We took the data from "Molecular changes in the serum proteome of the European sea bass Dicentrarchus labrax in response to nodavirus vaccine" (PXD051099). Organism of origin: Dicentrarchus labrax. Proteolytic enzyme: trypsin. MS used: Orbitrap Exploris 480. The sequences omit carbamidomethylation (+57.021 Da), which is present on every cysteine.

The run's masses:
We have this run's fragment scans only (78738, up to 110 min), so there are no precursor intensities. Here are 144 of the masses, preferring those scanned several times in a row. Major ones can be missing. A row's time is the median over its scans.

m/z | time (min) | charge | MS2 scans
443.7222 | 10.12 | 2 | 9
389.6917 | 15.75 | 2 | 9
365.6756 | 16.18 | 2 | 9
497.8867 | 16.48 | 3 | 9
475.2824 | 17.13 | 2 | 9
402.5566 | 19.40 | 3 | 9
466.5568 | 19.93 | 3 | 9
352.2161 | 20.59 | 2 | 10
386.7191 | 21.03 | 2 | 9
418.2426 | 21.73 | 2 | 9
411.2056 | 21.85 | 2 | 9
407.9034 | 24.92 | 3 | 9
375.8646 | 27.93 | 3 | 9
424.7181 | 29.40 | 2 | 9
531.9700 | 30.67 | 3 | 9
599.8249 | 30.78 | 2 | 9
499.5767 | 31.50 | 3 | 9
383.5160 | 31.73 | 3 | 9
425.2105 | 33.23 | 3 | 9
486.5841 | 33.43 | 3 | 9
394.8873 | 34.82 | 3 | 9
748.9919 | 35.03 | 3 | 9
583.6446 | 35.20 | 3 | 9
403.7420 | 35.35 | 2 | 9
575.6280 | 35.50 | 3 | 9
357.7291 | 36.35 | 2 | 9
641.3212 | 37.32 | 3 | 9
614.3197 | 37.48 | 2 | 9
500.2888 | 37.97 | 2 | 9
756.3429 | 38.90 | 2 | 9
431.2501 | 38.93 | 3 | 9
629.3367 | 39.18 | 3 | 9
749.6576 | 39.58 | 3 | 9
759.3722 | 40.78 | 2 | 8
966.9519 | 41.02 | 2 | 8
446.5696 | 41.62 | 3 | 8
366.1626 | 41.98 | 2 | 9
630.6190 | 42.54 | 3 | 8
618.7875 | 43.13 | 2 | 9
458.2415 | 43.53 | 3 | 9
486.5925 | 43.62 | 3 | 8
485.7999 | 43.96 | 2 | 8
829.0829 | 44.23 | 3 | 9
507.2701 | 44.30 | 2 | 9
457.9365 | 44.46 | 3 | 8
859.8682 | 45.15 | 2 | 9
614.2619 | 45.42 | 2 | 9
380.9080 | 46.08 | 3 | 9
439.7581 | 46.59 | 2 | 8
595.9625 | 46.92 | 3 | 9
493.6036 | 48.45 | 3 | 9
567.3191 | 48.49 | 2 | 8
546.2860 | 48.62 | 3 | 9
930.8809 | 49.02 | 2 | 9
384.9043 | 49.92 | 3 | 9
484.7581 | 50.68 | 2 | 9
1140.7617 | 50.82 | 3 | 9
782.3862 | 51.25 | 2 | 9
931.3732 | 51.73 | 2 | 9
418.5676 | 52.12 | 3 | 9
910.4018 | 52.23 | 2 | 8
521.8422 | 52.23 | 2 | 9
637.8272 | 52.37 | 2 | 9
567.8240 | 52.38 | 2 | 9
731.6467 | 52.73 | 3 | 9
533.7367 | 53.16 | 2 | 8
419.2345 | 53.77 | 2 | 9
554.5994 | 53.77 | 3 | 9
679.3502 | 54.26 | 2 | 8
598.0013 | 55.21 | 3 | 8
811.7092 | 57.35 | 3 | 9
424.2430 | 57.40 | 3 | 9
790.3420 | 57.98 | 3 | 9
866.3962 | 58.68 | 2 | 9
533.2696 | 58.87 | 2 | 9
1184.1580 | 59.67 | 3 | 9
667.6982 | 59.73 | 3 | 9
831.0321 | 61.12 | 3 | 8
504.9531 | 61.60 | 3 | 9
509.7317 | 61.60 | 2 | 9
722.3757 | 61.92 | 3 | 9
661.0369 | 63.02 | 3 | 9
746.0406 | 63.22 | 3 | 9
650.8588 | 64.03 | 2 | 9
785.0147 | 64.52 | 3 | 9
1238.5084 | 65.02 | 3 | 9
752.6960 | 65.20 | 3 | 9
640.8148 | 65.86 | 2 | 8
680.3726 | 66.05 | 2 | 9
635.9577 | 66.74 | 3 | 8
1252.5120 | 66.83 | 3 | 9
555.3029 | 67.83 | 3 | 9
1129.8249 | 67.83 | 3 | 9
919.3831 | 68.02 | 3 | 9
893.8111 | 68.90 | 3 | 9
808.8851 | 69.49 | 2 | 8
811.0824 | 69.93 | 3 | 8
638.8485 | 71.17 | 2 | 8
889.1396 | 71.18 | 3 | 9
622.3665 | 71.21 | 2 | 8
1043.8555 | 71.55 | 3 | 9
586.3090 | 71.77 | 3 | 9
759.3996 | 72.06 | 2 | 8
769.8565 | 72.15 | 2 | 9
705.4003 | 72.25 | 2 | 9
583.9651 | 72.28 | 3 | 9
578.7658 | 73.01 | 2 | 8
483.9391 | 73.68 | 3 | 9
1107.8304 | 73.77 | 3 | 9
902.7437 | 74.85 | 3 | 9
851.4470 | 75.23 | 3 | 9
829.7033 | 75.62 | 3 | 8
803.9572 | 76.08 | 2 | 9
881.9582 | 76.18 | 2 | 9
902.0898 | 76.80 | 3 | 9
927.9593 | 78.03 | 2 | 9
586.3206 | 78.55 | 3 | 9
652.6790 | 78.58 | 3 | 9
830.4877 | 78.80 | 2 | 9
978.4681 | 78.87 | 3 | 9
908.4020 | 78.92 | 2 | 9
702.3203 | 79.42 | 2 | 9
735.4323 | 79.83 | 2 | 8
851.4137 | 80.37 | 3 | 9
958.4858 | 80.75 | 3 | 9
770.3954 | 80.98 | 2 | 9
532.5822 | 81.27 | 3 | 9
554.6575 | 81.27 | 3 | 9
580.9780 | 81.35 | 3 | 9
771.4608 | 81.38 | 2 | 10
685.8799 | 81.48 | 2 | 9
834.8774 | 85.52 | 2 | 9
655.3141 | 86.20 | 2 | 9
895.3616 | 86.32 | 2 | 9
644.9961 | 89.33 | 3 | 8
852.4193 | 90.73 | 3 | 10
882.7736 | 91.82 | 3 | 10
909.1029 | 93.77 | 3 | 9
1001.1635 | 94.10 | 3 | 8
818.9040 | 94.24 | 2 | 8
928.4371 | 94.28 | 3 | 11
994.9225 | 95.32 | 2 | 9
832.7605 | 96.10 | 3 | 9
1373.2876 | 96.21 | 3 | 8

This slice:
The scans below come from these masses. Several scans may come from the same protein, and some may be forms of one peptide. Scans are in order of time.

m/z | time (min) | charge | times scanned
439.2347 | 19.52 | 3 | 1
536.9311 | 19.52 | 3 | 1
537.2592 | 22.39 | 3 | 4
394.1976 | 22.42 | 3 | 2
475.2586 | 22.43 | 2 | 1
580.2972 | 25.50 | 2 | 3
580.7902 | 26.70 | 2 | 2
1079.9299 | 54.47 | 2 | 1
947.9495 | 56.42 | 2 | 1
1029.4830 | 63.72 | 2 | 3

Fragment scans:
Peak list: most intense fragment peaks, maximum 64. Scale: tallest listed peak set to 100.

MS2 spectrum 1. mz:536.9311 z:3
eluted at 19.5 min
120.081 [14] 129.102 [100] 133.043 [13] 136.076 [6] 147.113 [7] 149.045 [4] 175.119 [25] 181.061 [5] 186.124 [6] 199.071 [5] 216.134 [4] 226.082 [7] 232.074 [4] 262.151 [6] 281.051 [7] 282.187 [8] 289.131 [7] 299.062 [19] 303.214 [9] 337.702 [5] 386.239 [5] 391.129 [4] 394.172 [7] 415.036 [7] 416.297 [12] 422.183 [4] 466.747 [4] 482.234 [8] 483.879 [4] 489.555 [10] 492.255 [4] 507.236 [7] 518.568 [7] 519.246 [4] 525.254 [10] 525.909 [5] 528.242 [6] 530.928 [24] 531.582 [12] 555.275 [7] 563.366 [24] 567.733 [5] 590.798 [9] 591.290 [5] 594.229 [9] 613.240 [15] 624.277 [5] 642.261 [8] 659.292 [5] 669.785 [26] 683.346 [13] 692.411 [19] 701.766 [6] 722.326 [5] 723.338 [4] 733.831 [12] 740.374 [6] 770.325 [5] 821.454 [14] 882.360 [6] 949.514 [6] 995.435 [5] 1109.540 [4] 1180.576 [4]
Rank 1: ENGKACQEEFIKR (confidence 0.99)
Ion assignments: immonium F = 120.081, immonium C(cam) = 133.043, y1 = 175.119, b2-H2O = 226.082, y4^2+ = 282.187, y2 = 303.214, y5-H2O^2+ = 337.702, y3 = 416.297, y7-NH3^2+ = 466.747, b5-H2O = 482.234, EEFI internal = 519.246, precursor-H2O^3+ = 530.928, y8^2+ = 555.275, y4 = 563.366, y9^2+ = 590.798, b6-H2O = 642.261, y11^2+ = 683.346, y5 = 692.411, y12^2+ = 740.374, b7-H2O = 770.325, y6 = 821.454, y7 = 949.514, y8 = 1109.540, y9 = 1180.576

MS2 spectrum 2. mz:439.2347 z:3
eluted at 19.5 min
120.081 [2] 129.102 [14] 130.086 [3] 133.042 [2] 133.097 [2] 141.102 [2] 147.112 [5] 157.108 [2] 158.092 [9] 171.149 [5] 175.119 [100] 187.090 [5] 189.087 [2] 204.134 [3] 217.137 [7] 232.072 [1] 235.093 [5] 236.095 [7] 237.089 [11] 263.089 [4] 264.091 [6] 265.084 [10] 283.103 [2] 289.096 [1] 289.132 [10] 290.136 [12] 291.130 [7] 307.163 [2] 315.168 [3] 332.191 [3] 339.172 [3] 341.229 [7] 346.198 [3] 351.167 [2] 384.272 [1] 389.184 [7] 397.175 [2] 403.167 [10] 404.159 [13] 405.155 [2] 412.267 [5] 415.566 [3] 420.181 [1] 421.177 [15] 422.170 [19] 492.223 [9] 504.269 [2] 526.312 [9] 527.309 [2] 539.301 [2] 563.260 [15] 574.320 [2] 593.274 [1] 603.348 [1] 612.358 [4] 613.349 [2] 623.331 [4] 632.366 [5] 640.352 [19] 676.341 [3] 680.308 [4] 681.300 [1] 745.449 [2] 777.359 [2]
Rank 1: RALANNLACQGK (confidence 0.99)
Ion assignments: y1-H2O = 129.102, y1-NH3 = 130.086, immonium C(cam) = 133.042, y1 = 147.112, y2 = 204.134, y3-NH3 = 315.168, y3 = 332.191, b3 = 341.229, a4 = 384.272, b4 = 412.267, y4 = 492.223, b5 = 526.312, y5 = 563.260, a6 = 612.358, b6-NH3 = 623.331, b6 = 640.352, y6 = 676.341

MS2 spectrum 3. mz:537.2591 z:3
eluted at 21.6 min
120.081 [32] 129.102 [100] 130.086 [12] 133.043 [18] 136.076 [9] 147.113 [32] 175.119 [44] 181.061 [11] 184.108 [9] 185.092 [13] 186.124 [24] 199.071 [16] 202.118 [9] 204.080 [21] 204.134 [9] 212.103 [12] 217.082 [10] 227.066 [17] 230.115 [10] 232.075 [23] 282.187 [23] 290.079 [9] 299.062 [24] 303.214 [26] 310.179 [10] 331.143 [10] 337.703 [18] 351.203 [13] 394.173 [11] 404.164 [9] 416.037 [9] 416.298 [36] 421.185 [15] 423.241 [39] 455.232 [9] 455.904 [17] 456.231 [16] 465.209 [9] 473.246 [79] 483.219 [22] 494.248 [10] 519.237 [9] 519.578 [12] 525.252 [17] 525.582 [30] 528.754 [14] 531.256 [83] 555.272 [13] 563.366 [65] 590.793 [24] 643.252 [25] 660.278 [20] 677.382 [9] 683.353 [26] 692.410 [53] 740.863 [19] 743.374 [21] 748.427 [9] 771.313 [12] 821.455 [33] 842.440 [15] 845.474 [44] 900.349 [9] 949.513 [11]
Against scan 1, this peptide measures about 0.98 Da heavier. The peaks in common include that scan's y4, y4^2+, y5, y6, y7, y8^2+, y9^2+ and y11^2+. Moved by the same mass, divided by the ion's charge: that scan's y12^2+ to 740.863.
Rank 1: EN(+0.98)GKACQEEFIKR (confidence 0.99)
Ion assignments: immonium F = 120.081, immonium C(cam) = 133.043, y1 = 175.119, GK internal = 186.124, AC-CO internal = 204.080, a2 = 217.082, b2-H2O = 227.066, AC internal = 232.075, y4^2+ = 282.187, y2 = 303.214, y5-H2O^2+ = 337.703, y3 = 416.298, y11^3+ = 455.904, b5-H2O = 483.219, y12^3+ = 494.248, precursor-H2O^3+ = 531.256, y8^2+ = 555.272, y4 = 563.366, y9^2+ = 590.793, b6-H2O = 643.252, y11^2+ = 683.353, y5 = 692.410, y12^2+ = 740.863, b7-H2O = 771.313, y6 = 821.455, b8-H2O = 900.349, y7 = 949.513

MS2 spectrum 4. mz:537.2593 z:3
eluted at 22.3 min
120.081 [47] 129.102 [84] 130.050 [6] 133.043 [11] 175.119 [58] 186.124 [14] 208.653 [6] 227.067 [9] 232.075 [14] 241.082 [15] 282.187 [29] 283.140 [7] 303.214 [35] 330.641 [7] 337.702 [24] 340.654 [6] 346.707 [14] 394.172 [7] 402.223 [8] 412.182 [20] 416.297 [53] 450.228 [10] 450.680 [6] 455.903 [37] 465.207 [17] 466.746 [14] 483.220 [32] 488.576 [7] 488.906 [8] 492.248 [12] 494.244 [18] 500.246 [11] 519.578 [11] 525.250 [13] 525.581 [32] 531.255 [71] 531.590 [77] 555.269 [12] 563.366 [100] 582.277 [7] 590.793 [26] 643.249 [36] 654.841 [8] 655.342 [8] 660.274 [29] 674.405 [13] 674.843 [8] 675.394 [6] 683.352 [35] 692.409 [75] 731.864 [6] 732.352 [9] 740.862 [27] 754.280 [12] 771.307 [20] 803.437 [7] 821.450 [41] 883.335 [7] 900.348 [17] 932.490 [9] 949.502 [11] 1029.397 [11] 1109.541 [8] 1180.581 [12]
Same precursor as scan 3. Shared peaks include scan 3's y6, y7, y8^2+, y9^2+, y11^2+, y11^3+, y12^2+ and y12^3+.
Rank 1: EN(+0.98)GKACQEEFIKR (confidence 0.99)
Ion assignments: immonium F = 120.081, immonium C(cam) = 133.043, y1 = 175.119, GK internal = 186.124, y3^2+ = 208.653, b2-H2O = 227.067, AC internal = 232.075, y4^2+ = 282.187, y2 = 303.214, y5-H2O^2+ = 337.702, y5^2+ = 346.707, y6-H2O^2+ = 402.223, b4-H2O = 412.182, y3 = 416.297, b8-H2O^2+ = 450.680, y11^3+ = 455.903, y7-NH3^2+ = 466.746, b5-H2O = 483.220, y12^3+ = 494.244, precursor-H2O^3+ = 531.255, precursor-H2O^3+ M+1 = 531.590, y8^2+ = 555.269, y4 = 563.366, y9-NH3^2+ = 582.277, y9^2+ = 590.793, b6-H2O = 643.249, y10^2+ = 654.841, y10^2+ M+1 = 655.342, y5-H2O = 674.405, y11-NH3^2+ = 674.843, y11^2+ = 683.352, y5 = 692.409, y12-H2O^2+ = 731.864, y12-NH3^2+ = 732.352, y12^2+ = 740.862, b7-H2O = 771.307, y6-H2O = 803.437, y6 = 821.450, b8-H2O = 900.348, y7-NH3 = 932.490, y7 = 949.502, b9-H2O = 1029.397, y8 = 1109.541, y9 = 1180.581

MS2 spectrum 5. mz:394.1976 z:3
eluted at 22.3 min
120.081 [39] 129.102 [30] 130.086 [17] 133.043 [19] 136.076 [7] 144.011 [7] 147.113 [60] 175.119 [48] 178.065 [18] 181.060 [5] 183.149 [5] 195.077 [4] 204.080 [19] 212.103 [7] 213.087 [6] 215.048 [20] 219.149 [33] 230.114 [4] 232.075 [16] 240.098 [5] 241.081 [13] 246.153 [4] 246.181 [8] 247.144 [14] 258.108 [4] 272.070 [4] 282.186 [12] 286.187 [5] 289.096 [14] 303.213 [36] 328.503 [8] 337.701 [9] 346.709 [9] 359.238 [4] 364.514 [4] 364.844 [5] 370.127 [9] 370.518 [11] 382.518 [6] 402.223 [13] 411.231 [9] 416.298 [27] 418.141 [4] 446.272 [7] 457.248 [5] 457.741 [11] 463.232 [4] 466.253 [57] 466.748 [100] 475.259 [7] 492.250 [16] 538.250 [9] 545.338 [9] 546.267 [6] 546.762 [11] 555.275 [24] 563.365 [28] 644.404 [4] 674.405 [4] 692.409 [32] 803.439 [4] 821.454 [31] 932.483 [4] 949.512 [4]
Compared with scan 1, this peptide measures about 428.20 Da lighter. The peaks in common include that scan's y2, y3, y4, y4^2+, y5, y6, y7 and y8^2+.
Rank 1: ACQEEFIKR (confidence 0.99)
Ion assignments: immonium F = 120.081, immonium C(cam) = 133.043, y1 = 175.119, a2 = 204.080, QE-CO internal = 230.114, b2 = 232.075, QE-H2O internal = 240.098, QE internal = 258.108, y4^2+ = 282.186, y2-NH3 = 286.187, CQ internal = 289.096, y2 = 303.213, y5-H2O^2+ = 337.701, y5^2+ = 346.709, y8^3+ = 370.518, y6-H2O^2+ = 402.223, y6^2+ = 411.231, y3 = 416.298, CQE internal = 418.141, y7-H2O^2+ = 466.253, y7-NH3^2+ = 466.748, y7^2+ = 475.259, y8-H2O^2+ = 546.267, y8-NH3^2+ = 546.762, y8^2+ = 555.275, y4 = 563.365, y5-H2O = 674.405, y5 = 692.409, y6-H2O = 803.439, y6 = 821.454, y7-NH3 = 932.483, y7 = 949.512

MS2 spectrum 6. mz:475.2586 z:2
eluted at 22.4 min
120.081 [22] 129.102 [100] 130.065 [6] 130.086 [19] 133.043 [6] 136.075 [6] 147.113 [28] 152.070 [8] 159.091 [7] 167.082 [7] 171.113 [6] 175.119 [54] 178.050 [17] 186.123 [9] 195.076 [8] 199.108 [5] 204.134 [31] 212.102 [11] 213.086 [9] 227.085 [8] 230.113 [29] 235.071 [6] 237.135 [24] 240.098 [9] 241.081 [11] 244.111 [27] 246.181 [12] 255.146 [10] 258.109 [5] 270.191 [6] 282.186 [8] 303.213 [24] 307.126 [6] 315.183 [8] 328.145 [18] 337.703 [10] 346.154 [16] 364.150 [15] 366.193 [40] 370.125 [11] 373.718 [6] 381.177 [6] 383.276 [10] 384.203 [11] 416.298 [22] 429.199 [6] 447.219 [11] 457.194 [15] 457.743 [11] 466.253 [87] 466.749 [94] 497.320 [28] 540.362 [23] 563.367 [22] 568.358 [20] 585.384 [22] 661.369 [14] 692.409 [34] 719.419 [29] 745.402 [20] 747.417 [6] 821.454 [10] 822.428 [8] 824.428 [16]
Relative to scan 5, the neutral mass is about 231.07 Da lighter. The peaks in common include scan 5's y1, y2, y3, y4, y4^2+, y5 and y6.
Rank 1: QEEFIKR (confidence 0.99)
Ion assignments: immonium F = 120.081, y1 = 175.119, a2 = 230.113, b2-H2O = 240.098, b2-NH3 = 241.081, b2 = 258.109, y4^2+ = 282.186, y2 = 303.213, y5-H2O^2+ = 337.703, b3-NH3 = 370.125, y3 = 416.298, precursor-H2O^2+ = 466.253, precursor-NH3^2+ = 466.749, y4 = 563.367, y5 = 692.409, y6 = 821.454

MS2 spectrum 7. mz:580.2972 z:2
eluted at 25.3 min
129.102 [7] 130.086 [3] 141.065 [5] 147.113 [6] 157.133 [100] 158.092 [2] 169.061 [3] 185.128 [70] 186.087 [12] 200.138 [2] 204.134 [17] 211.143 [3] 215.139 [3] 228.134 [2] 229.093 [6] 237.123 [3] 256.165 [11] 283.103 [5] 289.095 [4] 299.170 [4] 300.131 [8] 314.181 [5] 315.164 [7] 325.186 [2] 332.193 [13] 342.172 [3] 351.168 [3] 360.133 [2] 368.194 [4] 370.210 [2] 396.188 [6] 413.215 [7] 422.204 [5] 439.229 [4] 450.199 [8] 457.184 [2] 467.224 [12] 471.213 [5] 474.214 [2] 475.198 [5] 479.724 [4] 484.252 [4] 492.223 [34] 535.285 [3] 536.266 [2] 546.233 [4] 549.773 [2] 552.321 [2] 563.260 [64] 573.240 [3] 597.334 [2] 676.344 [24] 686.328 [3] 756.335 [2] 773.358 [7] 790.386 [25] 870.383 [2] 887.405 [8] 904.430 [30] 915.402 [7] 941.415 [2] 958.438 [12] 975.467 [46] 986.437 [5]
Relative to scan 2, the neutral mass is about 156.10 Da lighter. Shared peaks include that scan's y1, y2, y3, y4, y5 and y6. Moved by the same mass: scan 2's b3 to 185.128 (b2 here), b4 to 256.165 (b3 here), b5 to 370.210 (b4 here), b6 to 484.252 (b5 here).
Rank 1: ALANNLACQGK (confidence 0.99)
Ion assignments: y1-H2O = 129.102, y1-NH3 = 130.086, y1 = 147.113, a2 = 157.133, AN-CO internal = 158.092, b2 = 185.128, AN internal = 186.087, NL-CO internal = 200.138, y2 = 204.134, NL internal = 228.134, NN internal = 229.093, b3 = 256.165, CQ internal = 289.095, LAN internal = 299.170, ANN internal = 300.131, y3-H2O = 314.181, y3-NH3 = 315.164, y3 = 332.193, ACQ internal = 360.133, b4 = 370.210, LANN internal = 413.215, b5-NH3 = 467.224, y4-H2O = 474.214, y4-NH3 = 475.198, y9-NH3^2+ = 479.724, b5 = 484.252, y4 = 492.223, y10-NH3^2+ = 536.266, y5-NH3 = 546.233, y5 = 563.260, b6 = 597.334, y6 = 676.344, y7-NH3 = 773.358, y7 = 790.386, y8-NH3 = 887.405, y8 = 904.430, y9-NH3 = 958.438, y9 = 975.467

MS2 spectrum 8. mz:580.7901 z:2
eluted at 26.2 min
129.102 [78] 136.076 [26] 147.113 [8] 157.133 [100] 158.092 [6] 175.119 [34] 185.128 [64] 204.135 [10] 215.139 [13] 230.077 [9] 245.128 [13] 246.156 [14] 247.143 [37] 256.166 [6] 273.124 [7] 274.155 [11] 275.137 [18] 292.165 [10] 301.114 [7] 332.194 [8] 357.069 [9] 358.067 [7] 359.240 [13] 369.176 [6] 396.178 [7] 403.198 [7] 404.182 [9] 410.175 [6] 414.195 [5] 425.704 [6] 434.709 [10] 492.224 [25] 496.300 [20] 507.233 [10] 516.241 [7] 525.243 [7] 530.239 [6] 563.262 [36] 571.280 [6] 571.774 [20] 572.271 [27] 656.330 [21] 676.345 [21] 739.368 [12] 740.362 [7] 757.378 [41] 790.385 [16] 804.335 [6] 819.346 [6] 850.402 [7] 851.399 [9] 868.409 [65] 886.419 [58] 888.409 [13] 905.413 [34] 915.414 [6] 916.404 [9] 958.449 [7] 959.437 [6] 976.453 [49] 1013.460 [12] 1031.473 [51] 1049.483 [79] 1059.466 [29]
Compared with scan 7, the neutral mass is about 0.99 Da heavier. Shared peaks include scan 7's b3, y1, y2, y3, y4, y5, y6 and y7. Shifted by that mass: scan 7's y8 to 905.413, y9 to 976.453.
Rank 1: ALAN(+0.98)NLACQGK (confidence 0.95)
Ion assignments: y1-H2O = 129.102, y1 = 147.113, a2 = 157.133, b2 = 185.128, y2 = 204.135, b3 = 256.166, AN(+0.98)N internal = 301.114, y3 = 332.194, LAN(+0.98)N internal = 414.195, y4 = 492.224, y5 = 563.262, y6 = 676.345, y7 = 790.385, y8 = 905.413, y9 = 976.453

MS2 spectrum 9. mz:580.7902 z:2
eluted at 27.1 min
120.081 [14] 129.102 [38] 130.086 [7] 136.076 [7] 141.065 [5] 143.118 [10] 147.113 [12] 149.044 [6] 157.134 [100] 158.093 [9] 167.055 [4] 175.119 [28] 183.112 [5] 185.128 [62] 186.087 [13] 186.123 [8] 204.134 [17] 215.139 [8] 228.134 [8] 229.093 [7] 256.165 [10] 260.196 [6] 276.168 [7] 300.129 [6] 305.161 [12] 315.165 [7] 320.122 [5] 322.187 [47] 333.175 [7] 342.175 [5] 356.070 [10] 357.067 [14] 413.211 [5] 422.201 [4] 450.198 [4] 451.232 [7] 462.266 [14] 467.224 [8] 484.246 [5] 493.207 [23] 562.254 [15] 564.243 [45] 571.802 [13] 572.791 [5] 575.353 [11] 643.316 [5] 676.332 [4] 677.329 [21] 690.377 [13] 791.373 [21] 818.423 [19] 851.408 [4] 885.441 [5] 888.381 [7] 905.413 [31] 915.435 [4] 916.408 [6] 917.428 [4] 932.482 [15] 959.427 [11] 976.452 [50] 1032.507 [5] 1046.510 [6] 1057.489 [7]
Same precursor as scan 8. A modification may sit on another residue here, which would move the fragments between the two sites. Shared peaks include scan 8's b2, b3, y1, y2, y8 and y9.
Rank 1: ALANNLACQ(+0.98)GK (confidence 0.99)
Ion assignments: y1-H2O = 129.102, y1-NH3 = 130.086, y1 = 147.113, a2 = 157.134, AN-CO internal = 158.093, b2 = 185.128, AN internal = 186.087, y2-H2O = 186.123, y2 = 204.134, NL internal = 228.134, NN internal = 229.093, b3 = 256.165, ANN internal = 300.129, y3-H2O = 315.165, y3 = 333.175, NNL internal = 342.175, LANN internal = 413.211, b5-NH3 = 467.224, b5 = 484.246, y4 = 493.207, y5 = 564.243, y6 = 677.329, y7 = 791.373, y8-NH3 = 888.381, y8 = 905.413, y9-NH3 = 959.427, y9 = 976.452

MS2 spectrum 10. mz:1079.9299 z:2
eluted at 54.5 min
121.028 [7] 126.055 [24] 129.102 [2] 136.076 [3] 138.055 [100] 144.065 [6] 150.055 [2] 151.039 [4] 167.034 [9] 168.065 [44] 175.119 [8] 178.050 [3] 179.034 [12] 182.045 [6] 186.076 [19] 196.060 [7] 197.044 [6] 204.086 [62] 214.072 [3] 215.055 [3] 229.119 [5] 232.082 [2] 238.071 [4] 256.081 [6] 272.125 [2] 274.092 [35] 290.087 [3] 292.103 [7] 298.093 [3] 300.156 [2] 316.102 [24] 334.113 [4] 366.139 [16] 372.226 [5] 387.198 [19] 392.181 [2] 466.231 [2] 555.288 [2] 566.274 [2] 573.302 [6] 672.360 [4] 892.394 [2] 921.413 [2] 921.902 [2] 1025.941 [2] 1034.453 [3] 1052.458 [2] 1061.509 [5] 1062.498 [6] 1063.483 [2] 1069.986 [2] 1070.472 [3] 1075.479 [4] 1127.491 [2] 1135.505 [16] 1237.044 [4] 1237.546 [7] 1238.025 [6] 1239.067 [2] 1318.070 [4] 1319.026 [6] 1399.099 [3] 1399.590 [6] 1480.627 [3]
Rank 1: no peptide assigned

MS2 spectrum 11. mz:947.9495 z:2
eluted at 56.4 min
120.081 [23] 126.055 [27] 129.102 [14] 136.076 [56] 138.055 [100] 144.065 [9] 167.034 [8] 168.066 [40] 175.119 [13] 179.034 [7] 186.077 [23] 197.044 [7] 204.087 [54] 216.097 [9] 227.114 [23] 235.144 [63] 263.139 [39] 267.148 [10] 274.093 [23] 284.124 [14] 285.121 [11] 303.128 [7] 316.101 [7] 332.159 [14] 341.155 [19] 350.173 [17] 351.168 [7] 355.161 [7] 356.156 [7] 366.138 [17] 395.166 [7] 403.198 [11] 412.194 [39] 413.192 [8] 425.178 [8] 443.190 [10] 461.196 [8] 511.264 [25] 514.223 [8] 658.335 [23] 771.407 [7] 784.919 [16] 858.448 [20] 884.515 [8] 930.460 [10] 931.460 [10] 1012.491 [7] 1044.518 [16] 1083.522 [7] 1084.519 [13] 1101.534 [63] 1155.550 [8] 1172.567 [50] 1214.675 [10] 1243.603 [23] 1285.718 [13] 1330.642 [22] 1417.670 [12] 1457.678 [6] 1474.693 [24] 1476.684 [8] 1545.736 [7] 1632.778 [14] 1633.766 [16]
Rank 1: YVSAGSSAAGGESLFVANHA (confidence 0.99)
Ion assignments: immonium F = 120.081, immonium Y = 136.076, SAG internal = 216.097, y2 = 227.114, a2 = 235.144, b2 = 263.139, SAGS internal = 303.128, b3-H2O = 332.159, y3 = 341.155, b3 = 350.173, y4-NH3 = 395.166, b4-H2O = 403.198, y4 = 412.194, y5 = 511.264, y6 = 658.335, y7 = 771.407, y8 = 858.448, y10 = 1044.518, y11-H2O = 1083.522, y11-NH3 = 1084.519, y11 = 1101.534, y12-NH3 = 1155.550, y12 = 1172.567, y13 = 1243.603, y14 = 1330.642, y15 = 1417.670, y16-NH3 = 1457.678, y16 = 1474.693, y17 = 1545.736, y18 = 1632.778

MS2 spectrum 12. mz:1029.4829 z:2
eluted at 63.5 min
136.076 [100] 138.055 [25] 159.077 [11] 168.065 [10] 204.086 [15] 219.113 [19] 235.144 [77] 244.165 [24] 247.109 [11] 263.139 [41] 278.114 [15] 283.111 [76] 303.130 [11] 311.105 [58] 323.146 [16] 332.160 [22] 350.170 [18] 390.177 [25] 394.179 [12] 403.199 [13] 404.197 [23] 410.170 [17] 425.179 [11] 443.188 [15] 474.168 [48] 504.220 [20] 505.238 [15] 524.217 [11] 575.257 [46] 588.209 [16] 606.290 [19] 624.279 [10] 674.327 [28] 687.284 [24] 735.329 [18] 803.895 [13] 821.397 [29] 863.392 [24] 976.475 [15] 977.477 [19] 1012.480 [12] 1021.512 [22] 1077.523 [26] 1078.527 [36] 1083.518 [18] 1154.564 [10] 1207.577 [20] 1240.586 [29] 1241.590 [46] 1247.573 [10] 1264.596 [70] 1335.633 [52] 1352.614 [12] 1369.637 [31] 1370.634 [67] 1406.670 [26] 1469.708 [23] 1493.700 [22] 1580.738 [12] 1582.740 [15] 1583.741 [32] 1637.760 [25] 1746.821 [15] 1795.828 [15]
Compared with scan 11, this peptide measures about 163.07 Da heavier. Recurring here: that scan's b2 and b3. Shifted by that mass: that scan's y2 to 390.177 (y3 here), y3 to 504.220 (y4 here), y4 to 575.257 (y5 here), y5 to 674.327 (y6 here), y6 to 821.397 (y7 here).
Rank 1: YVSAGSSAAGGESLFVANHAY (confidence 0.99)
Ion assignments: immonium Y = 136.076, SA internal = 159.077, a2 = 235.144, b2 = 263.139, SAGS internal = 303.130, ANH internal = 323.146, b3-H2O = 332.160, b3 = 350.170, y3 = 390.177, b4-H2O = 403.199, y4 = 504.220, y5 = 575.257, y6 = 674.327, y7 = 821.397, y9 = 1021.512, y11 = 1207.577, y12-NH3 = 1247.573, y12 = 1264.596, y13 = 1335.633, y14 = 1406.670, y15 = 1493.700, y16 = 1580.738, y17 = 1637.760, y19 = 1795.828

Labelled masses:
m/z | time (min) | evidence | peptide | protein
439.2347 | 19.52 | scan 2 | RALANNLACQGK | ALDOAA
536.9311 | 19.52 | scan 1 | ENGKACQEEFIKR | ALDOAA
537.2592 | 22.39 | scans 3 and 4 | EN(+0.98)GKACQEEFIKR | ALDOAA
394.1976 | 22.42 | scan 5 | ACQEEFIKR | ALDOAA
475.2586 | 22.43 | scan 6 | QEEFIKR | ALDOAA
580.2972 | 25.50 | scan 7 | ALANNLACQGK | ALDOAA
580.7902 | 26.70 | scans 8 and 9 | ALANNLACQ(+0.98)GK | ALDOAA
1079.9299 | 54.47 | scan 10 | unassigned | -
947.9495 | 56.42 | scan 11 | YVSAGSSAAGGESLFVANHA | ALDOAA
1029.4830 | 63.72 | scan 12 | YVSAGSSAAGGESLFVANHAY | ALDOAA

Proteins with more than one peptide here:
- Scans 1, 2, 3, 4, 5, 6, 7, 8, 9, 11 and 12: 7 peptides of Fructose-bisphosphate aldolase (ALDOAA, E6ZH34). These scans cover residues 319-363 of its 363 residues.